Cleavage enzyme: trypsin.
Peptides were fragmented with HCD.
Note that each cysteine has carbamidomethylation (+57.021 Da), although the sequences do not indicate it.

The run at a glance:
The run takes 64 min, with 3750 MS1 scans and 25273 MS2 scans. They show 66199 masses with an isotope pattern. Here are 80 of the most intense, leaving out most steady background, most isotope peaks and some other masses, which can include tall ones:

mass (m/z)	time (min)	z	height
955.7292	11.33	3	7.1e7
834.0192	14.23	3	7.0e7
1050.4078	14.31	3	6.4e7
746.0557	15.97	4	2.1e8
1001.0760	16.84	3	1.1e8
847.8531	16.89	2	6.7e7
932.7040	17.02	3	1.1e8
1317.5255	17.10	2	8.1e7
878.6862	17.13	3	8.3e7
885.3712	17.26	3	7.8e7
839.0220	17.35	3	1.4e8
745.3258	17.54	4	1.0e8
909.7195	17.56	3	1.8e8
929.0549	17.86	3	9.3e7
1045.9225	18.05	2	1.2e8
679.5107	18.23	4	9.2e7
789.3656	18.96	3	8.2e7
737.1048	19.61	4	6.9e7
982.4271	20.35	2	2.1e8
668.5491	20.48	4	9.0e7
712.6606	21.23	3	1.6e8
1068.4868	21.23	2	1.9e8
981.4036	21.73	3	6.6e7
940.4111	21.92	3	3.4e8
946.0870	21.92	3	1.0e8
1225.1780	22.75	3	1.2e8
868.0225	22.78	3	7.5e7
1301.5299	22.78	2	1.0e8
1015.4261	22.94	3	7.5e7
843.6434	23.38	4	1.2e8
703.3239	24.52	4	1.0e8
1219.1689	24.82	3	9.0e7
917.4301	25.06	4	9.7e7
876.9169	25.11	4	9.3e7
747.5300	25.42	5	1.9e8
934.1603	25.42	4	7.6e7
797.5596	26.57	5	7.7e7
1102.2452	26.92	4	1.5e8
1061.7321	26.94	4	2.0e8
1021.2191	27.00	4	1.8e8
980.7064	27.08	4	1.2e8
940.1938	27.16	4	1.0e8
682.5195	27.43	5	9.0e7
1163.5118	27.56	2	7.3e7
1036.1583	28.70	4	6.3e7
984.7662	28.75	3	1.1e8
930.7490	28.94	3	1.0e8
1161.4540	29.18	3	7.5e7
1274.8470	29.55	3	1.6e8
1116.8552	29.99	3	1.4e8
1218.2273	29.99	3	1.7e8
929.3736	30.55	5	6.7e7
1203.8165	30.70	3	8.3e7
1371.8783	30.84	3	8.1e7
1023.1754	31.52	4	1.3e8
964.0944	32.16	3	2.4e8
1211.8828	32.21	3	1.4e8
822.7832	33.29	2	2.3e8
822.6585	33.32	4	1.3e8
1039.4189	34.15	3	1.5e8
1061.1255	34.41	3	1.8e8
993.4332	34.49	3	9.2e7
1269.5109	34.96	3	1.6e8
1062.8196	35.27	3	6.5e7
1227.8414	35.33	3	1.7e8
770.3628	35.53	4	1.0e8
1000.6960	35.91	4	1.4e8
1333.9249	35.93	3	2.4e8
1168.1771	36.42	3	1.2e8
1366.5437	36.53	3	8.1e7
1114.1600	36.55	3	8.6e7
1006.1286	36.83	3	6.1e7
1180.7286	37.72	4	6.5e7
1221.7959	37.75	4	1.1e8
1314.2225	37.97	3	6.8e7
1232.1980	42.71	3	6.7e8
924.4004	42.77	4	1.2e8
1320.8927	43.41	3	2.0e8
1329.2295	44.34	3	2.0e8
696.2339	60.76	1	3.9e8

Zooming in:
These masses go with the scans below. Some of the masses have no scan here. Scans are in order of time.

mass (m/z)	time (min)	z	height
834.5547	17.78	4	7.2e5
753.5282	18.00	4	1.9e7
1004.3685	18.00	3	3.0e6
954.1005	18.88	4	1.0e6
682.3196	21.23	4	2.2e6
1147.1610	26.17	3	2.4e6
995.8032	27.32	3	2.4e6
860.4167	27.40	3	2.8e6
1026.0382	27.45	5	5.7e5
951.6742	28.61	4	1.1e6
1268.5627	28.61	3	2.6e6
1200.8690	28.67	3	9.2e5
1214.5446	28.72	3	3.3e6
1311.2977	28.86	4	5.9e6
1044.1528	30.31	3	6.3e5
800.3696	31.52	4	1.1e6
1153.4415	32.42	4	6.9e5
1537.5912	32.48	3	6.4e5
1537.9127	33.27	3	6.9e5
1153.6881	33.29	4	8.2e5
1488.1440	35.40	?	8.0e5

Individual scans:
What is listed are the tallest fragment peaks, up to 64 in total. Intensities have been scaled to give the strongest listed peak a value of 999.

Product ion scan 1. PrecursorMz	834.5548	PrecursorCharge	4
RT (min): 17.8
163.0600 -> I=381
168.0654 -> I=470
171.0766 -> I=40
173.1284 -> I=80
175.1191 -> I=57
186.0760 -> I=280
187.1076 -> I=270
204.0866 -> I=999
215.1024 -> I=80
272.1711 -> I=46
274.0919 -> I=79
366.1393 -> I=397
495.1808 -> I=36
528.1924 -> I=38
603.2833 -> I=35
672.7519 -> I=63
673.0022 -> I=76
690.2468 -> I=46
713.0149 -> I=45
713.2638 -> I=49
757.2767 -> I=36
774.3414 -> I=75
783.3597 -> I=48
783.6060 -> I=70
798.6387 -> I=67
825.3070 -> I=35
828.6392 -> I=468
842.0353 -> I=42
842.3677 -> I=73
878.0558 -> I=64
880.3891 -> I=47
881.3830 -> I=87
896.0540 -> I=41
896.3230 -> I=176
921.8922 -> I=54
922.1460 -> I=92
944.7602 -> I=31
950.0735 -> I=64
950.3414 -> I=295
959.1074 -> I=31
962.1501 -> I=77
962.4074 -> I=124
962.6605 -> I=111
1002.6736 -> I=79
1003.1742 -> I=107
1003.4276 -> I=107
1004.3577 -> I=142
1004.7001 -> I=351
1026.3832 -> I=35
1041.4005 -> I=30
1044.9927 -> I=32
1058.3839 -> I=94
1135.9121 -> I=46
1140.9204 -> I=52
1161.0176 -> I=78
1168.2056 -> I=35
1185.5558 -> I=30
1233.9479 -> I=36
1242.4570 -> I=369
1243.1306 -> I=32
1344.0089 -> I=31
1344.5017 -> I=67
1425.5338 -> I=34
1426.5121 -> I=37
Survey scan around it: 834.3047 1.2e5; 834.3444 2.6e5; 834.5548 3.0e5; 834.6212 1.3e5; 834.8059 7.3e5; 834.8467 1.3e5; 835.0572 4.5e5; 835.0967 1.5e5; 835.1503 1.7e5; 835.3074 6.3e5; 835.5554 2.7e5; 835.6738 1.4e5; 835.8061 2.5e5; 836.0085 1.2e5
Peak labels:
* 168.07 = oxonium HexNAc-2H2O
* 175.12 = y1
* 186.08 = oxonium HexNAc-H2O
* 187.11 = a2
* 204.09 = oxonium HexNAc
* 215.10 = b2
* 366.14 = oxonium HexHexNAc
* 495.18 = y3
* 528.19 = oxonium Hex2HexNAc
* 690.25 = b6
* 713.01 = Y3^4
* 713.26 = b12-H2O^2
* 828.64 = Y1^3
* 896.32 = Y2^3
* 950.34 = Y3^3
* 1004.36 = Y4^3
* 1004.70 = Y4^3 iso1
* 1058.38 = Y5^3
* 1140.92 = Y0^2
* 1242.46 = Y1^2
* 1344.01 = Y2^2
* 1344.50 = Y2^2 iso1
Top candidate: DVECGEGHFCHDNQTCCR, glycosylated (about 1054 Da of glycan, composition uncertain)
Conf.: 90%

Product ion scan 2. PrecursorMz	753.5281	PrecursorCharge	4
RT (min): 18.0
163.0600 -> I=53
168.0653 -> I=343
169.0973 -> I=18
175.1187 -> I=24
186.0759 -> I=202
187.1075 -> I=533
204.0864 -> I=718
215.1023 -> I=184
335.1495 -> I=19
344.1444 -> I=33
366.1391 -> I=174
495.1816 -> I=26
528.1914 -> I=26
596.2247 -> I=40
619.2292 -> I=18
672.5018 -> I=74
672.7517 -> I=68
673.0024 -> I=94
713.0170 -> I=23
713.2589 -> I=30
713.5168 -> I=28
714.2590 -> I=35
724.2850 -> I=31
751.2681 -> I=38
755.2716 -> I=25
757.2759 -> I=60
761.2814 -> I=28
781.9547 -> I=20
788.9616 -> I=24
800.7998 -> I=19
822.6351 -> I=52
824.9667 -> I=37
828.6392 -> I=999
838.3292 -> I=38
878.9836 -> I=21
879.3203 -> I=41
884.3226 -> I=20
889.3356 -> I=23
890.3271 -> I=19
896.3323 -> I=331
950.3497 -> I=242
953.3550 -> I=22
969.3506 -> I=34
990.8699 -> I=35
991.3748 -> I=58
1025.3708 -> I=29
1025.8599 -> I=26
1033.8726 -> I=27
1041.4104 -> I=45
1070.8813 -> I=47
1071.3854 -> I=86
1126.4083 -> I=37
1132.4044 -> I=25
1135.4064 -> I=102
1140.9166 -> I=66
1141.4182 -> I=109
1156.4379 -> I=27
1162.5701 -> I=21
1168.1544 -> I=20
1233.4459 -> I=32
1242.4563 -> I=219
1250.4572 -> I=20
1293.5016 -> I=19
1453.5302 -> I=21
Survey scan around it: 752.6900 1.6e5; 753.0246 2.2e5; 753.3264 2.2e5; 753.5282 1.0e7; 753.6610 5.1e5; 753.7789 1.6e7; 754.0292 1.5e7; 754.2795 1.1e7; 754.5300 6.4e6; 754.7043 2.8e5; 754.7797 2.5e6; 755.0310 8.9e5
Peak labels:
* 168.07 = oxonium HexNAc-2H2O
* 175.12 = y1
* 186.08 = oxonium HexNAc-H2O
* 187.11 = a2
* 204.09 = oxonium HexNAc
* 215.10 = b2
* 335.15 = y2
* 344.14 = b3
* 366.14 = oxonium HexHexNAc
* 495.18 = y3
* 528.19 = oxonium Hex2HexNAc
* 596.22 = y4
* 672.50 = Y2^4
* 672.75 = Y2^4 iso1
* 673.00 = Y2^4 iso2
* 713.02 = Y3^4
* 713.26 = b12-H2O^2
* 724.29 = y5
* 828.64 = Y1^3
* 838.33 = y6
* 884.32 = b8
* 889.34 = y14^2
* 896.33 = Y2^3
* 950.35 = Y3^3
* 953.36 = y7
* 969.35 = y15^2
* 1025.37 = y16-NH3^2
* 1033.87 = y16^2
* 1140.92 = Y0^2
* 1141.42 = Y0^2 iso1
* 1242.46 = Y1^2
* 1250.46 = y9
Top candidate: DVECGEGHFCHDN[+730.2644]QTCCR
Conf.: 90%

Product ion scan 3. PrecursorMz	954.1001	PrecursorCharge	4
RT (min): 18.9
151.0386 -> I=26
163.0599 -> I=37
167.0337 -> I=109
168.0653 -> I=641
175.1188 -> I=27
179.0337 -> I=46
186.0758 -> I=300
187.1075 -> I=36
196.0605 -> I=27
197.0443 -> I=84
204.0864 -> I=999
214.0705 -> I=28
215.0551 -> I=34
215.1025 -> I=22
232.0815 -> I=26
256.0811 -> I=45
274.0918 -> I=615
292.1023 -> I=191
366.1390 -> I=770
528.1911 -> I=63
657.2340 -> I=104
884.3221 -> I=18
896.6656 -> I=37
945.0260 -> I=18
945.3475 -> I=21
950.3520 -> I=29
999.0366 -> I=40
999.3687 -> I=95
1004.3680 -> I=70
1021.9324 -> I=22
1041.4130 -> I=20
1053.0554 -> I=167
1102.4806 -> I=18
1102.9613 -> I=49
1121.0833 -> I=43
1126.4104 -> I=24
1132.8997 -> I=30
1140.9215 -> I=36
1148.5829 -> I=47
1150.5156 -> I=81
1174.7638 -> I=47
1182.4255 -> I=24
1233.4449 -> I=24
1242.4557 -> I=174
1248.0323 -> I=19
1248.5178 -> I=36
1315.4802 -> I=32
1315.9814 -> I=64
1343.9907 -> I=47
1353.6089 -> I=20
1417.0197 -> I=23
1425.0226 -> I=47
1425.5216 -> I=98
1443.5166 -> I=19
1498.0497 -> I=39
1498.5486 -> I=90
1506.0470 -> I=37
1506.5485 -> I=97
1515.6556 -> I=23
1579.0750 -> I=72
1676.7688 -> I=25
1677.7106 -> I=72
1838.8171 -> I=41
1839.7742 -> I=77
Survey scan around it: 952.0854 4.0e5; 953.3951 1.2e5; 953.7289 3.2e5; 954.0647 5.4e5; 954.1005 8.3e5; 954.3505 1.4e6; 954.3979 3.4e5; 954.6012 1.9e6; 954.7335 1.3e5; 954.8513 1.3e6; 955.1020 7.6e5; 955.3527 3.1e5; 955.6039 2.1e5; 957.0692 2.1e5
Peak labels:
* 168.07 = oxonium HexNAc-2H2O
* 175.12 = y1
* 186.08 = oxonium HexNAc-H2O
* 187.11 = a2
* 204.09 = oxonium HexNAc
* 215.10 = b2
* 274.09 = oxonium NeuAc-H2O
* 292.10 = oxonium NeuAc
* 366.14 = oxonium HexHexNAc
* 528.19 = oxonium Hex2HexNAc
* 657.23 = oxonium HexHexNAcNeuAc
* 884.32 = b8
* 945.03 = Y2+Fuc^3
* 950.35 = Y3^3
* 1004.37 = Y4^3
* 1140.92 = Y0^2
* 1242.46 = Y1^2
* 1315.48 = Y1+Fuc^2
* 1315.98 = Y1+Fuc^2 iso1
* 1343.99 = Y2^2
* 1417.02 = Y2+Fuc^2
* 1425.02 = Y3^2
* 1425.52 = b12-H2O
* 1443.52 = b12
* 1506.05 = Y4^2
* 1506.55 = Y4^2 iso1
Top candidate: DVECGEGHFCHDN[+1532.5499]QTCCR
Conf.: 90%

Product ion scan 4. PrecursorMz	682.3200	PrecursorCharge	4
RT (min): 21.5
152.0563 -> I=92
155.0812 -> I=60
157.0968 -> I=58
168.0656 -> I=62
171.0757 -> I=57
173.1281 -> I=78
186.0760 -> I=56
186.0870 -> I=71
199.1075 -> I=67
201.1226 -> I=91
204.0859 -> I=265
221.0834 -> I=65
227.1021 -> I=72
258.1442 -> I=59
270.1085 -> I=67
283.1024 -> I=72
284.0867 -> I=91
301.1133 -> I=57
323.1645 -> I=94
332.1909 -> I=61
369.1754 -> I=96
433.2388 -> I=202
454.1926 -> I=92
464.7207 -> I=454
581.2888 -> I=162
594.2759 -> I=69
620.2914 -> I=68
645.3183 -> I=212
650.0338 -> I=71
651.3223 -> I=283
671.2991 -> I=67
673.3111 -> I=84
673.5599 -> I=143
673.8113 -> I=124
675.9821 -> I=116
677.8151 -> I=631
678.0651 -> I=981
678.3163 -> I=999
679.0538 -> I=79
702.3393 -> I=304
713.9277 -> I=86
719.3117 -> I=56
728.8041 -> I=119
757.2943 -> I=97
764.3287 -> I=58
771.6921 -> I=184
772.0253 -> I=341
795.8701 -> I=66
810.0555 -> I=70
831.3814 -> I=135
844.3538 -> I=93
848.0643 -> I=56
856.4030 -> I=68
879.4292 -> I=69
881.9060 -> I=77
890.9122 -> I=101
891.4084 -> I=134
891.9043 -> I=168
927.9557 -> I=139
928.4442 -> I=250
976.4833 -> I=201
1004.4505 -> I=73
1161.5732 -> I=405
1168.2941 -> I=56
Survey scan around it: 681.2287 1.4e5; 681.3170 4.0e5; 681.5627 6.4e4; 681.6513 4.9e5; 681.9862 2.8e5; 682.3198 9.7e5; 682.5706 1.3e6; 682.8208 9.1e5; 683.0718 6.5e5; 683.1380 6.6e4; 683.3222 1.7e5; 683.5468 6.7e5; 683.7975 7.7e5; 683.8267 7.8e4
Peak labels:
* 155.08 = int. GP
* 186.09 = b2
* 199.11 = int. PE-CO
* 227.10 = int. PE
* 258.14 = y2-NH3
* 270.11 = int. GPD
* 283.10 = b3-H2O
* 284.09 = b3-NH3
* 301.11 = b3
* 323.16 = y6^2
* 332.19 = y3
* 369.18 = int. PSSP
* 433.24 = y4
* 454.19 = b5-NH3
* 464.72 = y9^2
* 645.32 = y6
* 651.32 = y19^3
* 677.82 = parent-H2O^4
* 678.07 = parent-NH3^4
* 678.32 = parent-NH3^4 iso1
* 702.34 = y7
* 757.29 = b8-H2O
* 771.69 = y23^3
* 772.03 = y23^3 iso1
* 831.38 = y8
* 856.40 = b17^2
* 879.43 = y17^2
* 890.91 = b18-H2O^2
* 891.41 = b18-NH3^2
* 891.90 = b18-NH3^2 iso1
* 927.96 = y18^2
* 976.48 = y19^2
* 1004.45 = b20-NH3^2
Top candidate: QGDLGCGSPPHRPPAPSSPEGPDTGQK
Conf.: 99%

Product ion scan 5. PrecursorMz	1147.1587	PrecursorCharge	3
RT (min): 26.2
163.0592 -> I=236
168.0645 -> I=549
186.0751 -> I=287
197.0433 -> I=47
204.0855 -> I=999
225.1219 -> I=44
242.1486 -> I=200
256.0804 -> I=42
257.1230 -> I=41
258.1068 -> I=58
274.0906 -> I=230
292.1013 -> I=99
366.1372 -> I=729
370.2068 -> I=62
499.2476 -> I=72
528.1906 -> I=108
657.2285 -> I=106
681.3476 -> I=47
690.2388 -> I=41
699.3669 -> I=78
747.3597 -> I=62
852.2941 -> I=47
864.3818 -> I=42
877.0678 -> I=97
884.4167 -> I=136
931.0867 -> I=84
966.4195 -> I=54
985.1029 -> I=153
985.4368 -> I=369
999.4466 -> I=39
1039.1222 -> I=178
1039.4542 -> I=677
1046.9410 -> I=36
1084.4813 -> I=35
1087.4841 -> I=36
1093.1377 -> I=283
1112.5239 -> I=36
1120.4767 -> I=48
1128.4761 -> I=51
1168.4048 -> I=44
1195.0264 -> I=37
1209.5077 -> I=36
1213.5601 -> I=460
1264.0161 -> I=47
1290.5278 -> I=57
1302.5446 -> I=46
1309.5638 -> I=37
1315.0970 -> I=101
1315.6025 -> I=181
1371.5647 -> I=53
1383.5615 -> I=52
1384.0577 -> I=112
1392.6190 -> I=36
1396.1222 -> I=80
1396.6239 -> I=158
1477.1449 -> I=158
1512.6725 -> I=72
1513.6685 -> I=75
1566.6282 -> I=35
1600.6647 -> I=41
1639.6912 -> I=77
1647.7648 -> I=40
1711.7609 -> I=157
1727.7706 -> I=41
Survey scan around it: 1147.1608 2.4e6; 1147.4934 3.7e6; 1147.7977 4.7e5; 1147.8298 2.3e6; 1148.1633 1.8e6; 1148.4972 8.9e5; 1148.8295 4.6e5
Peak labels: none
Top candidate: none found

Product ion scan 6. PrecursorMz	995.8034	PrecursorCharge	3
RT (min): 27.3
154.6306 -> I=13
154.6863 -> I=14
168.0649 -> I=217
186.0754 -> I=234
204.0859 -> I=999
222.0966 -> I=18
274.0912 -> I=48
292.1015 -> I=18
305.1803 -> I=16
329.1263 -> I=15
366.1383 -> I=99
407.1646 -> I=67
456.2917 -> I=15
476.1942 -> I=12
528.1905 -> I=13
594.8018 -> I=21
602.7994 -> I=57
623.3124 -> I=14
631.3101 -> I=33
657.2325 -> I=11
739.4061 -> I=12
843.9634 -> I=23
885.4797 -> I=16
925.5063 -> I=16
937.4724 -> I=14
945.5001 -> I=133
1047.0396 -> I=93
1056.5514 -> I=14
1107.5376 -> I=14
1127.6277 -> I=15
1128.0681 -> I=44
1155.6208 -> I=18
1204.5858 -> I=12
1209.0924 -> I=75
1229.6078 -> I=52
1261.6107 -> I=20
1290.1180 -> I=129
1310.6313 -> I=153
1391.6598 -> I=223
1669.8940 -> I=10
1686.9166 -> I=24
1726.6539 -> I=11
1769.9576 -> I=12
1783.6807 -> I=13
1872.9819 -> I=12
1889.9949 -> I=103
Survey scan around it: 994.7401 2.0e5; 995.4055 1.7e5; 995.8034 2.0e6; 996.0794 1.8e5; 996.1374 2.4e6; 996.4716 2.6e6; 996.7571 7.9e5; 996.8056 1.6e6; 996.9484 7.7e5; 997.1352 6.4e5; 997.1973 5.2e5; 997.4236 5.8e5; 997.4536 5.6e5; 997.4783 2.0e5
Peak labels:
* 168.06 = oxonium HexNAc-2H2O
* 186.08 = oxonium HexNAc-H2O
* 204.09 = oxonium HexNAc
* 305.18 = y3
* 366.14 = oxonium HexHexNAc
* 456.29 = b4
* 528.19 = oxonium Hex2HexNAc
* 739.41 = b7
* 843.96 = Y0^2
* 925.51 = b9
* 945.50 = Y1^2
* 1047.04 = Y2^2
* 1056.55 = b10
* 1127.63 = a11
* 1128.07 = Y3^2
* 1155.62 = b11
* 1209.09 = Y4^2
* 1290.12 = Y5^2
* 1686.92 = Y0
* 1889.99 = Y1
Top candidate: VTVRPGESVMVNISAK with an N-glycan of about 1298 Da, composition not settled
Conf.: 90%

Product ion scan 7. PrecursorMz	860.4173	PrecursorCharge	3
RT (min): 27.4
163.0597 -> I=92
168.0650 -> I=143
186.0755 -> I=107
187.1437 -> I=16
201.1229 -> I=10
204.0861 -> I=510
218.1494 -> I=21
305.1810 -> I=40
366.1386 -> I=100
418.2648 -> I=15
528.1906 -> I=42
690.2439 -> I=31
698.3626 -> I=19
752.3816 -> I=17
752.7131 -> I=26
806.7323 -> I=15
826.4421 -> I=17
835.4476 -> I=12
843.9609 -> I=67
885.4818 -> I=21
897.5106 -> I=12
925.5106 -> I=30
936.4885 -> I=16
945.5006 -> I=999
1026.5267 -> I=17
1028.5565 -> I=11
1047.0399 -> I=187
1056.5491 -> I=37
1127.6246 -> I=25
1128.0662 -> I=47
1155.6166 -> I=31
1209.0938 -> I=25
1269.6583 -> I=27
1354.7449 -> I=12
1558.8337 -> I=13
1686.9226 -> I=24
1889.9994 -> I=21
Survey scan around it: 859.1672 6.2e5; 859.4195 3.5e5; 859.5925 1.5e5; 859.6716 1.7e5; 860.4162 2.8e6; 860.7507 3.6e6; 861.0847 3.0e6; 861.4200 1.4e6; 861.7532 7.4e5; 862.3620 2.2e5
Peak labels:
* 168.07 = oxonium HexNAc-2H2O
* 186.08 = oxonium HexNAc-H2O
* 201.12 = b2
* 204.09 = oxonium HexNAc
* 218.15 = y2
* 305.18 = y3
* 366.14 = oxonium HexHexNAc
* 418.26 = y4
* 528.19 = oxonium Hex2HexNAc
* 698.36 = Y2^3
* 752.38 = Y3^3
* 752.71 = Y3^3 iso1
* 826.44 = b8
* 843.96 = Y0^2
* 897.51 = a9
* 925.51 = b9
* 945.50 = Y1^2
* 1028.56 = a10
* 1047.04 = Y2^2
* 1056.55 = b10
* 1127.62 = a11
* 1128.07 = Y3^2
* 1155.62 = b11
* 1209.09 = Y4^2
* 1269.66 = b12
* 1686.92 = Y0
* 1890.00 = Y1
Top candidate: VTVRPGESVMVN[+892.3172]ISAK
Conf.: 90%

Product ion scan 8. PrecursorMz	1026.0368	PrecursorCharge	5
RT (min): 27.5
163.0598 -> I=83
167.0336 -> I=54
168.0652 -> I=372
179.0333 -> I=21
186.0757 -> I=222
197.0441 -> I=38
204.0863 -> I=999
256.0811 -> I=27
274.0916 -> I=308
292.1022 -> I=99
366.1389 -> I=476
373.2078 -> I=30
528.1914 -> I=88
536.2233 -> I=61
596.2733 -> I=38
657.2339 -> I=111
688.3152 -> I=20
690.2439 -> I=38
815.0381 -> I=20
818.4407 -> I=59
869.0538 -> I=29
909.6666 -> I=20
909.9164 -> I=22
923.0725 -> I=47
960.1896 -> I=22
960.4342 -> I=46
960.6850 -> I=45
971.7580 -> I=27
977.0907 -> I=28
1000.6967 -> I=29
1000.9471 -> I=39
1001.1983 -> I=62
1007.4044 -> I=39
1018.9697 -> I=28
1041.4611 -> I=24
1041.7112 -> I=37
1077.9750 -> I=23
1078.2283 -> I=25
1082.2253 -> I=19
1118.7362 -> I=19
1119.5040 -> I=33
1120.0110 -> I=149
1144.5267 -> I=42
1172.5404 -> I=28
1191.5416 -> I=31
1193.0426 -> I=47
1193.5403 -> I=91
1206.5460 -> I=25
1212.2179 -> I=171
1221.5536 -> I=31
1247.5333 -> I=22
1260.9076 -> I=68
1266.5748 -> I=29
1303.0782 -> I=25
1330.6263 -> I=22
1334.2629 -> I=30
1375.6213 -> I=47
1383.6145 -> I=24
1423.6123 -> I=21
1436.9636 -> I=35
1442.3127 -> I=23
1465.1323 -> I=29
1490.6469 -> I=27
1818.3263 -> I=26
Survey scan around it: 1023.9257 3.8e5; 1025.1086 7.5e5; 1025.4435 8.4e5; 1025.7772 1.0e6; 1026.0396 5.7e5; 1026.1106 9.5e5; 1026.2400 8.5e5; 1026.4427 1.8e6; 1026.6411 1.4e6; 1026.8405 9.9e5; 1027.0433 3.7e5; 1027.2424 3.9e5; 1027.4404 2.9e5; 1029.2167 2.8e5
Peak labels: none
Top candidate: no peptide assigned

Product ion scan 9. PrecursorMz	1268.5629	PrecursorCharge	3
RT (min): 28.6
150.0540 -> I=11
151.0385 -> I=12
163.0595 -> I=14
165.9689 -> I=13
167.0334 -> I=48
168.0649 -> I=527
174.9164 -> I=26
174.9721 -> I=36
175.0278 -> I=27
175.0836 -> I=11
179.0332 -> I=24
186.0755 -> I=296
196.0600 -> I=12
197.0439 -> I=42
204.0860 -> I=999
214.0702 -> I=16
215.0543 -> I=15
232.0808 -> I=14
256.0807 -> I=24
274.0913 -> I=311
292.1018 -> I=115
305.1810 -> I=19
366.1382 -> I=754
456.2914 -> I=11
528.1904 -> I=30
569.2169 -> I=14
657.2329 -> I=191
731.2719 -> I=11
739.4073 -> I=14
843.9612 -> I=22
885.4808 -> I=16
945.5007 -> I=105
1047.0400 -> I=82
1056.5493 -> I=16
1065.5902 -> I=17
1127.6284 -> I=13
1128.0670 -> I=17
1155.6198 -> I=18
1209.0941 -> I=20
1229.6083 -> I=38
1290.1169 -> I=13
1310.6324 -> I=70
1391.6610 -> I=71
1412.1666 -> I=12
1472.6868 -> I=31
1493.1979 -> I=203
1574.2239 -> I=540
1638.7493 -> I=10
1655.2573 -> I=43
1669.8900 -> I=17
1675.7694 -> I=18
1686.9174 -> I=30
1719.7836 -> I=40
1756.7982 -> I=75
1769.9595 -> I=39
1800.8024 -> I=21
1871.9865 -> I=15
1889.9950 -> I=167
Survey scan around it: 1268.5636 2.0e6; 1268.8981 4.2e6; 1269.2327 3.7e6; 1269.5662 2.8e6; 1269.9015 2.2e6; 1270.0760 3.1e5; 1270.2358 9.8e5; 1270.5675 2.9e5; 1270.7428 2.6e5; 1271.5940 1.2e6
Peak labels:
* 168.06 = oxonium HexNAc-2H2O
* 186.08 = oxonium HexNAc-H2O
* 204.09 = oxonium HexNAc
* 274.09 = oxonium NeuAc-H2O
* 292.10 = oxonium NeuAc
* 305.18 = y3
* 366.14 = oxonium HexHexNAc
* 456.29 = b4
* 528.19 = oxonium Hex2HexNAc
* 657.23 = oxonium HexHexNAcNeuAc
* 739.41 = b7
* 843.96 = Y0^2
* 945.50 = Y1^2
* 1047.04 = Y2^2
* 1056.55 = b10
* 1127.63 = a11
* 1128.07 = Y3^2
* 1155.62 = b11
* 1209.09 = Y4^2
* 1290.12 = Y5^2
* 1686.92 = Y0
* 1890.00 = Y1
Top candidate: VTVRPGESVMVN[+2116.7564]ISAK
Conf.: 90%

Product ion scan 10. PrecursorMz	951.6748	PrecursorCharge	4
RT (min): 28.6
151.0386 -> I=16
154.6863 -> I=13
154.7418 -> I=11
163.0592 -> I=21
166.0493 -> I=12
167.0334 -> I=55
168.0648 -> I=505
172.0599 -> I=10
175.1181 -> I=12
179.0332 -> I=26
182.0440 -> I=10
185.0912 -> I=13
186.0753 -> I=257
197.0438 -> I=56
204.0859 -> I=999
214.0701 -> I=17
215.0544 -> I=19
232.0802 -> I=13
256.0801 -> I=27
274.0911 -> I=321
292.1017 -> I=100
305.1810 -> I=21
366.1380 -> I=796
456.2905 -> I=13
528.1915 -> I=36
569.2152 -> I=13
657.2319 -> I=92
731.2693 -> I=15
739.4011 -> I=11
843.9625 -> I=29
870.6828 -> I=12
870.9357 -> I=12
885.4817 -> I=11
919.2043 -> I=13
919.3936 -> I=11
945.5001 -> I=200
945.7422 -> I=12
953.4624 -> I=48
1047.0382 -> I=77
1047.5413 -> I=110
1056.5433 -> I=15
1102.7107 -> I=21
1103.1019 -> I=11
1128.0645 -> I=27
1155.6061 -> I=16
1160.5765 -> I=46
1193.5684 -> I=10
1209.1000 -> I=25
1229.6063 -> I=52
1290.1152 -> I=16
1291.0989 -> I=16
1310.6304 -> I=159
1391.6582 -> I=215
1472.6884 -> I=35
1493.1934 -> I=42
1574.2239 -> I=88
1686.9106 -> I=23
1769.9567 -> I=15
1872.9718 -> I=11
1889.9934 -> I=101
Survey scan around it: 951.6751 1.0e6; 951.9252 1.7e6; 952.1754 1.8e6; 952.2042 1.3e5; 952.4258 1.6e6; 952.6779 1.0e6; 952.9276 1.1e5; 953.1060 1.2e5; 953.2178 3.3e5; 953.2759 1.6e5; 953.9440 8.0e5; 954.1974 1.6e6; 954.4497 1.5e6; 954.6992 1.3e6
Peak labels:
* 168.06 = oxonium HexNAc-2H2O
* 186.08 = oxonium HexNAc-H2O
* 204.09 = oxonium HexNAc
* 274.09 = oxonium NeuAc-H2O
* 292.10 = oxonium NeuAc
* 305.18 = y3
* 366.14 = oxonium HexHexNAc
* 456.29 = b4
* 528.19 = oxonium Hex2HexNAc
* 657.23 = oxonium HexHexNAcNeuAc
* 739.40 = b7
* 843.96 = Y0^2
* 945.50 = Y1^2
* 1047.04 = Y2^2
* 1047.54 = Y2^2 iso1
* 1056.54 = b10
* 1128.06 = Y3^2
* 1155.61 = b11
* 1209.10 = Y4^2
* 1290.12 = Y5^2
* 1686.91 = Y0
* 1889.99 = Y1
Top candidate: VTVRPGESVMVN[+2116.7564]ISAK
Conf.: 90%

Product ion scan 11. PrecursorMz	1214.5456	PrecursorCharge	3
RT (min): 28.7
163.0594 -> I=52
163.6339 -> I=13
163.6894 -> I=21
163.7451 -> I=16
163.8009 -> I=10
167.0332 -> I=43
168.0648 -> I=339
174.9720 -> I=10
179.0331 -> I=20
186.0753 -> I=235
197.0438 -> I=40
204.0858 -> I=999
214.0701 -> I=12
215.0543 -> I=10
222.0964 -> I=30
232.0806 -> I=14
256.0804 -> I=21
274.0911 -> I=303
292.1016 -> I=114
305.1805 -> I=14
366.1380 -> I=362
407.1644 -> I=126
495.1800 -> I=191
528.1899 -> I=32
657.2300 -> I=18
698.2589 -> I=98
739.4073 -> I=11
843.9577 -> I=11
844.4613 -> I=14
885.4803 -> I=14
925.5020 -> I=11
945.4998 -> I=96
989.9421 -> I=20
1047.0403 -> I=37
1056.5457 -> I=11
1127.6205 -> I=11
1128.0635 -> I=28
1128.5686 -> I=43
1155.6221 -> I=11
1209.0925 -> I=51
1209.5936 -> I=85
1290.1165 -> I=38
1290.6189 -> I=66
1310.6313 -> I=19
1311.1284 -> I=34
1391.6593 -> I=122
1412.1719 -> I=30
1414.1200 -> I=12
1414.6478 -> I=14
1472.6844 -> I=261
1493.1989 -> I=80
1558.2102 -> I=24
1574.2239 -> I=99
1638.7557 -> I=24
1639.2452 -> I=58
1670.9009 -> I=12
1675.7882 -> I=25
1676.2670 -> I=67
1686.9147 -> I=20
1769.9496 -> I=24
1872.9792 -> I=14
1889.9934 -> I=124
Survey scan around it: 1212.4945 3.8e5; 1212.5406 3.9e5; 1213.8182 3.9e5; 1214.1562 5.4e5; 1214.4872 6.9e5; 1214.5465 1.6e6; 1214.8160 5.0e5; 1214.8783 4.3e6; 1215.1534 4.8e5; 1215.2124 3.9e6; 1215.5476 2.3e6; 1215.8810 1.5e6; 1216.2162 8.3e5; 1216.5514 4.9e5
Peak labels:
* 168.06 = oxonium HexNAc-2H2O
* 186.08 = oxonium HexNAc-H2O
* 204.09 = oxonium HexNAc
* 274.09 = oxonium NeuAc-H2O
* 292.10 = oxonium NeuAc
* 305.18 = y3
* 366.14 = oxonium HexHexNAc
* 528.19 = oxonium Hex2HexNAc
* 657.23 = oxonium HexHexNAcNeuAc
* 739.41 = b7
* 843.96 = Y0^2
* 844.46 = y8-NH3
* 925.50 = b9
* 945.50 = Y1^2
* 1047.04 = Y2^2
* 1056.55 = b10
* 1127.62 = a11
* 1128.06 = Y3^2
* 1128.57 = Y3^2 iso1
* 1155.62 = b11
* 1209.09 = Y4^2
* 1209.59 = Y4^2 iso1
* 1290.12 = Y5^2
* 1290.62 = Y5^2 iso1
* 1686.91 = Y0
* 1889.99 = Y1
Top candidate: VTVRPGESVMVN[+1954.7036]ISAK
Conf.: 90%

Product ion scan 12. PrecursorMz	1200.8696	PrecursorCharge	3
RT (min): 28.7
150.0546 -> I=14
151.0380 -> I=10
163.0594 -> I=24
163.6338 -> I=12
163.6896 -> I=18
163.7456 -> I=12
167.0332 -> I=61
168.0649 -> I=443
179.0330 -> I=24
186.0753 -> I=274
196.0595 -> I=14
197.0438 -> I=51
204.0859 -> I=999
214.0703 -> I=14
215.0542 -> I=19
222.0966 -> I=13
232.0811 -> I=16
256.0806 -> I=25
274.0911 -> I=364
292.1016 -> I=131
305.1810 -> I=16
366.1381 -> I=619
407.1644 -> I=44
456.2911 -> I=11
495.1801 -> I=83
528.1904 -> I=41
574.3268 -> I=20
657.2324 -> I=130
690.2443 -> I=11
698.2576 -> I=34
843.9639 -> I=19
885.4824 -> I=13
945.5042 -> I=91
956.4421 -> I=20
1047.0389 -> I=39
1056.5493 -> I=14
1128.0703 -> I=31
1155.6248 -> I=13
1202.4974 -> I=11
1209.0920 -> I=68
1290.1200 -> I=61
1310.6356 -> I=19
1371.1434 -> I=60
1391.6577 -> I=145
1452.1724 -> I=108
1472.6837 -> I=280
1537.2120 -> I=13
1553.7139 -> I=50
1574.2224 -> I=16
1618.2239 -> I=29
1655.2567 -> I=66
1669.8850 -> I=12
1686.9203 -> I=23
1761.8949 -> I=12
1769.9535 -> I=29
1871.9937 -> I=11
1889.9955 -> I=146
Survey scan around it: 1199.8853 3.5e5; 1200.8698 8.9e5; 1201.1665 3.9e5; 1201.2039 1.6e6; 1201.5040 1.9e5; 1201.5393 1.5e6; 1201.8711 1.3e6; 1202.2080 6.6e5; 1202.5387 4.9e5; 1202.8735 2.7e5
Peak labels:
* 168.06 = oxonium HexNAc-2H2O
* 186.08 = oxonium HexNAc-H2O
* 204.09 = oxonium HexNAc
* 274.09 = oxonium NeuAc-H2O
* 292.10 = oxonium NeuAc
* 305.18 = y3
* 366.14 = oxonium HexHexNAc
* 456.29 = b4
* 528.19 = oxonium Hex2HexNAc
* 657.23 = oxonium HexHexNAcNeuAc
* 843.96 = Y0^2
* 945.50 = Y1^2
* 1047.04 = Y2^2
* 1056.55 = b10
* 1128.07 = Y3^2
* 1155.62 = b11
* 1209.09 = Y4^2
* 1290.12 = Y5^2
* 1686.92 = Y0
* 1890.00 = Y1
Top candidate: VTVRPGESVMVN[+1913.6770]ISAK
Conf.: 90%

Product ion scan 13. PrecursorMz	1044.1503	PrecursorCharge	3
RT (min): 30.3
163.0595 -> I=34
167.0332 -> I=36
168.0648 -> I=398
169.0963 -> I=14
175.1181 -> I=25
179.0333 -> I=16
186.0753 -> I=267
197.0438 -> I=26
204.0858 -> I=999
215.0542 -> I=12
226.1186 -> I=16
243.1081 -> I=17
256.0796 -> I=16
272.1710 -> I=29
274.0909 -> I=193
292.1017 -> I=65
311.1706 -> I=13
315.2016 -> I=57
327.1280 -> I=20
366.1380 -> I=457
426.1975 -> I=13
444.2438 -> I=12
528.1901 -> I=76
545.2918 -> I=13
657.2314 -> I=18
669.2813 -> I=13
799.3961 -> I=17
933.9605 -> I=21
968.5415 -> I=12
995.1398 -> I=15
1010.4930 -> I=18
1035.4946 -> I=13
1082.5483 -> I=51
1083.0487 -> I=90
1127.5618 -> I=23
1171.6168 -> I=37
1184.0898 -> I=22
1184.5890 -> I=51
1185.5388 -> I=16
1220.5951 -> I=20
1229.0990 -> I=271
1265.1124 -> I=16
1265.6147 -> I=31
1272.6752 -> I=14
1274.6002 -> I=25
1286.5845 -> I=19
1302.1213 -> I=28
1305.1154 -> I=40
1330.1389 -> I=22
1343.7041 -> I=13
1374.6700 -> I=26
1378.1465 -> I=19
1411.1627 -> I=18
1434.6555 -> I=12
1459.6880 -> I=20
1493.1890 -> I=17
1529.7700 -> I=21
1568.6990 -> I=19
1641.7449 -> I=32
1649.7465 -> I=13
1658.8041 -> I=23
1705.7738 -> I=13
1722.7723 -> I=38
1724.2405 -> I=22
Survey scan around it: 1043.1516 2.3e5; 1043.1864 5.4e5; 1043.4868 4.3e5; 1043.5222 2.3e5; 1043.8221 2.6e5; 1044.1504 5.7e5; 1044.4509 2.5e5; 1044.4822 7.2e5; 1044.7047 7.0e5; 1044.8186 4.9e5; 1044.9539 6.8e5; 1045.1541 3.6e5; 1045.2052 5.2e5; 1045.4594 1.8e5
Peak labels:
* 168.06 = oxonium HexNAc-2H2O
* 169.10 = int. PA
* 186.08 = oxonium HexNAc-H2O
* 204.09 = oxonium HexNAc
* 243.11 = int. NQ
* 311.17 = int. PVN
* 315.20 = y3
* 327.13 = b4-H2O
* 366.14 = oxonium HexHexNAc
* 426.20 = b5-H2O
* 444.24 = y4
* 528.19 = oxonium Hex2HexNAc
* 545.29 = y5
* 669.28 = b7-NH3
* 799.40 = b8
* 968.54 = y9
* 1083.05 = y21-H2O^2
* 1127.56 = Y0^2
* 1185.54 = b12
* 1229.10 = Y1^2
* 1286.58 = b13
* 1302.12 = Y1+Fuc^2
Top candidate: ADGTVNQIEGEATPVNLTEPAK carrying about 876 Da of N-glycan of unsettled composition
Conf.: 90%

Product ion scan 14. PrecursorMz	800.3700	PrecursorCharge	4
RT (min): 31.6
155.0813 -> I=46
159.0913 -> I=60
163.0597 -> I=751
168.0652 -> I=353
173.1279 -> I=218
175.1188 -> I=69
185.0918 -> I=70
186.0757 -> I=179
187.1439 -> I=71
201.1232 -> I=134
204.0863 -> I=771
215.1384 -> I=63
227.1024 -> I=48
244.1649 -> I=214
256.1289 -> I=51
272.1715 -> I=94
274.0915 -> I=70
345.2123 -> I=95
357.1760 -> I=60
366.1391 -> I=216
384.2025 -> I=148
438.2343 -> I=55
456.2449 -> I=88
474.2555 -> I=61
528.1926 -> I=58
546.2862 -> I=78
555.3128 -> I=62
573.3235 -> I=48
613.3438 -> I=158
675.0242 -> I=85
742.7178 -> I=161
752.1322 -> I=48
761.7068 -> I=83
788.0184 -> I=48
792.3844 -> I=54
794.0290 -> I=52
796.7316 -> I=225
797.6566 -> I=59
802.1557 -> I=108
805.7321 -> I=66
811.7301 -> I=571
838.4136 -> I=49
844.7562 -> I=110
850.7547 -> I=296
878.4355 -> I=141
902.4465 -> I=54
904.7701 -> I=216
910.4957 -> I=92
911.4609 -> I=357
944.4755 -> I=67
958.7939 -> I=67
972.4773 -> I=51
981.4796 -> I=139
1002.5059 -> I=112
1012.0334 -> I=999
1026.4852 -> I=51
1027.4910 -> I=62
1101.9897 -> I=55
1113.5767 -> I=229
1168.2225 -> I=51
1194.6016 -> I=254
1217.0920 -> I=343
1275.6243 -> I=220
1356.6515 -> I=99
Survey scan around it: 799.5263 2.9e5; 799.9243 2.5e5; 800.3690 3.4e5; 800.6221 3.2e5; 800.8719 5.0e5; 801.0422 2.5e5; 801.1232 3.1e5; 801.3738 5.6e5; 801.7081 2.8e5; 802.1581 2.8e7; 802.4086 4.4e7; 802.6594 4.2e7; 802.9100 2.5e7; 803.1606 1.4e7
Peak labels:
* 159.09 = imm(W)
* 168.07 = oxonium HexNAc-2H2O
* 186.08 = oxonium HexNAc-H2O
* 187.14 = int. LT-CO
* 204.09 = oxonium HexNAc
* 215.14 = int. LT
* 244.16 = y2
* 345.21 = y3
* 366.14 = oxonium HexHexNAc
* 384.20 = b3
* 528.19 = oxonium Hex2HexNAc
* 675.02 = Y1^3
* 742.72 = Y2^3
* 796.73 = Y3^3
* 850.75 = Y4^3
* 904.77 = Y5^3
* 910.50 = Y0^2
* 1012.03 = Y1^2
* 1113.58 = Y2^2
* 1194.60 = Y3^2
* 1275.62 = Y4^2
* 1356.65 = Y5^2
Top candidate: VFHIHN[+1378.4757]ESWVLLTPK
Conf.: 90%

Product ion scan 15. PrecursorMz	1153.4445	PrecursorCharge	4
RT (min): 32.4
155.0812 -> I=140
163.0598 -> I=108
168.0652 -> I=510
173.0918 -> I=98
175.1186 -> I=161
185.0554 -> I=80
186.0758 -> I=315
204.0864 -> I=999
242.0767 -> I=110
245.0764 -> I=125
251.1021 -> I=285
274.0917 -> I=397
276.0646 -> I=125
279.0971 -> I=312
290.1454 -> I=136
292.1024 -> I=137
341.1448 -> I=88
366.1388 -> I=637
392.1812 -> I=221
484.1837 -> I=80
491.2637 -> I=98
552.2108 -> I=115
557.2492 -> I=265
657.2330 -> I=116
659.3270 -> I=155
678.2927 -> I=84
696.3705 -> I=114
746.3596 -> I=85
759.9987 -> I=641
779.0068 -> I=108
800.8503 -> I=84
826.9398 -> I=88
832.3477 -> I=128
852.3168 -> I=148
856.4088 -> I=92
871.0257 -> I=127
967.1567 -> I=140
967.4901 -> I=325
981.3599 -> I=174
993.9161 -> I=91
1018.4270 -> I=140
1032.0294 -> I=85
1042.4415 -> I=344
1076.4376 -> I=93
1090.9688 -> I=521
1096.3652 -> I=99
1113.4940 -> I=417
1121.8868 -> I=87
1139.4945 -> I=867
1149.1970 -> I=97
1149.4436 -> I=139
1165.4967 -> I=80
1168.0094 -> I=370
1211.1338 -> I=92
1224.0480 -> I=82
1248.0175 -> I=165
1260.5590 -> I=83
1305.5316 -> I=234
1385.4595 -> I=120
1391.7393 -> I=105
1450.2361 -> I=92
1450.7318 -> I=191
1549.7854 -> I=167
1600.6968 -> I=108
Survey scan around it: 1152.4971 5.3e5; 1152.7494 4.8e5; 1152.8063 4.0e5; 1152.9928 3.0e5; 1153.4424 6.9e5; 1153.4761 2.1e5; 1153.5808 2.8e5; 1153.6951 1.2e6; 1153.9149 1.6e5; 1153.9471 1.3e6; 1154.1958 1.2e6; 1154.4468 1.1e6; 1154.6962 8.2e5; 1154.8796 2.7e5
Peak labels:
* 155.08 = int. GP
* 245.08 = int. ED
* 251.10 = a2
* 276.06 = int. CD
* 279.10 = b2
* 341.14 = int. EPN
* 392.18 = b3
* 484.18 = int. PPCE
* 491.26 = y4
* 552.21 = b4
* 557.25 = y10^2
* 678.29 = int. PPPPCE
* 760.00 = y20^3
* 779.01 = y21^3
* 800.85 = y14^2
* 832.35 = y22^3
* 852.32 = b7
* 856.41 = y8
* 981.36 = b8
* 993.92 = y17^2
* 1042.44 = y18^2
* 1090.97 = y19^2
* 1113.49 = y10
* 1139.49 = y20^2
* 1168.01 = y21^2
* 1248.02 = y22^2
* 1260.56 = y11
* 1305.53 = y23^2
* 1385.46 = b11
* 1600.70 = y14
Top candidate: DYLCDGQEDCEDGSDELDCGPPPPCEPNEFPCGNGHCALK
Conf.: 90%

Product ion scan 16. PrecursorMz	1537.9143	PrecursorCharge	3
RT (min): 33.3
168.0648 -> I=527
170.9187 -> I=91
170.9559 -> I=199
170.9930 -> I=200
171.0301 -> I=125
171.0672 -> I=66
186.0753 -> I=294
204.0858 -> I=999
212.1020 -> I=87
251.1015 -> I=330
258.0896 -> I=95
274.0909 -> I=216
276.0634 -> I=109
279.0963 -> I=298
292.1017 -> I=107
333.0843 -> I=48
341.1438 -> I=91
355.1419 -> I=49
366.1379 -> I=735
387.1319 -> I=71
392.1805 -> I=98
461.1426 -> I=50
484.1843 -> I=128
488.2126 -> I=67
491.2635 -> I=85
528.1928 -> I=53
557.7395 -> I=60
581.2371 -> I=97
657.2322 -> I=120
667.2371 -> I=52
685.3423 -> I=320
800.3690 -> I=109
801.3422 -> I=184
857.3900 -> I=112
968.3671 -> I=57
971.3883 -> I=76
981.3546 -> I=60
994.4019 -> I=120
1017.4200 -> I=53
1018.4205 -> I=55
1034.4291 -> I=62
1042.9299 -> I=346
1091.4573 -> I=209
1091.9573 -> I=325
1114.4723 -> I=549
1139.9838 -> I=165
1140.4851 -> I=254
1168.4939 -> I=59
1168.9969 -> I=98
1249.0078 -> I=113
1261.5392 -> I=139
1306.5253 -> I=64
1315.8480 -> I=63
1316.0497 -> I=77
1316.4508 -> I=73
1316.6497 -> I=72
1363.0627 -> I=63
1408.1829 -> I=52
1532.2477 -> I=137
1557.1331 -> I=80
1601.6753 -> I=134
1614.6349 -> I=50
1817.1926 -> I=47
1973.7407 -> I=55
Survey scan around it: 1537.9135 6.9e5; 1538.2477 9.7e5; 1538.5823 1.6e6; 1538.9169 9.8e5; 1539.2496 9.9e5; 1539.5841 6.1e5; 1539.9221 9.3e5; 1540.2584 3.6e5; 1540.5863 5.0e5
Relative to scan 15, this peptide measures about 0.97 Da heavier. Shared peaks include scan 15's b2, b3, b8 and y4. Moved by the same mass, divided by the ion's charge: scan 15's y8 to 857.39, y10 to 1114.47, y10^2 to 557.74, y11 to 1261.54, y14 to 1601.68.
Peak labels:
* 251.10 = a2
* 279.10 = b2
* 333.08 = int. CDG
* 341.14 = int. EPN
* 355.14 = int. PPC
* 387.13 = int. PCE
* 392.18 = b3
* 461.14 = int. CDGQ
* 484.18 = int. PPCE
* 488.21 = int. PNEF
* 491.26 = y4
* 557.74 = y10^2
* 581.24 = int. PPPCE
* 667.24 = b5
* 685.34 = y6
* 800.37 = y7
* 801.34 = y14^2
* 857.39 = y8
* 981.35 = b8
* 994.40 = y17^2
* 1017.42 = y9
* 1018.42 = y9 iso1
* 1042.93 = y18^2
* 1091.46 = y19^2
* 1091.96 = y19^2 iso1
* 1114.47 = y10
* 1139.98 = y20^2
* 1140.49 = y20^2 iso1
* 1168.49 = y21^2
* 1169.00 = y21^2 iso1
* 1261.54 = y11
* 1532.25 = parent-NH3^3
* 1601.68 = y14
Top candidate: DYLCDGQEDCEDGSDELDCGPPPPCEPNEFPCGN[+0.9840]GHCALK
Conf.: 90%

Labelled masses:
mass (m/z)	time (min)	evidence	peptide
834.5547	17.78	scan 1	DVECGEGHFCHDNQTCCR carrying about 1054 Da of N-glycan of unsettled composition
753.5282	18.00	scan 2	DVECGEGHFCHDN[+730.2644]QTCCR
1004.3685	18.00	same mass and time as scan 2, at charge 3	DVECGEGHFCHDN[+730.2644]QTCCR
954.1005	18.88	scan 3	DVECGEGHFCHDN[+1532.5499]QTCCR
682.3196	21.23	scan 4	QGDLGCGSPPHRPPAPSSPEGPDTGQK
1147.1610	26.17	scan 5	unassigned
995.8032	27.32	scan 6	VTVRPGESVMVNISAK plus an N-glycan near 1298 Da; its composition is open
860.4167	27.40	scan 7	VTVRPGESVMVN[+892.3172]ISAK
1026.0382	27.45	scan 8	unassigned
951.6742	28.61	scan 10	VTVRPGESVMVN[+2116.7564]ISAK
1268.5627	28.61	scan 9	VTVRPGESVMVN[+2116.7564]ISAK
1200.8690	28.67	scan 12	VTVRPGESVMVN[+1913.6770]ISAK
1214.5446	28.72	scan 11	VTVRPGESVMVN[+1954.7036]ISAK
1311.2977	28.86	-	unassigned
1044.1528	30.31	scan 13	ADGTVNQIEGEATPVNLTEPAK plus an N-glycan near 876 Da; its composition is open
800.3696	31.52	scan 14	VFHIHN[+1378.4757]ESWVLLTPK
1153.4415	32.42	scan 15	DYLCDGQEDCEDGSDELDCGPPPPCEPNEFPCGNGHCALK
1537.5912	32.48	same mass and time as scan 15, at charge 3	DYLCDGQEDCEDGSDELDCGPPPPCEPNEFPCGNGHCALK
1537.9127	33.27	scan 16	DYLCDGQEDCEDGSDELDCGPPPPCEPNEFPCGN[+0.9840]GHCALK
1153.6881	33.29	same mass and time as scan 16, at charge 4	DYLCDGQEDCEDGSDELDCGPPPPCEPNEFPCGN[+0.9840]GHCALK
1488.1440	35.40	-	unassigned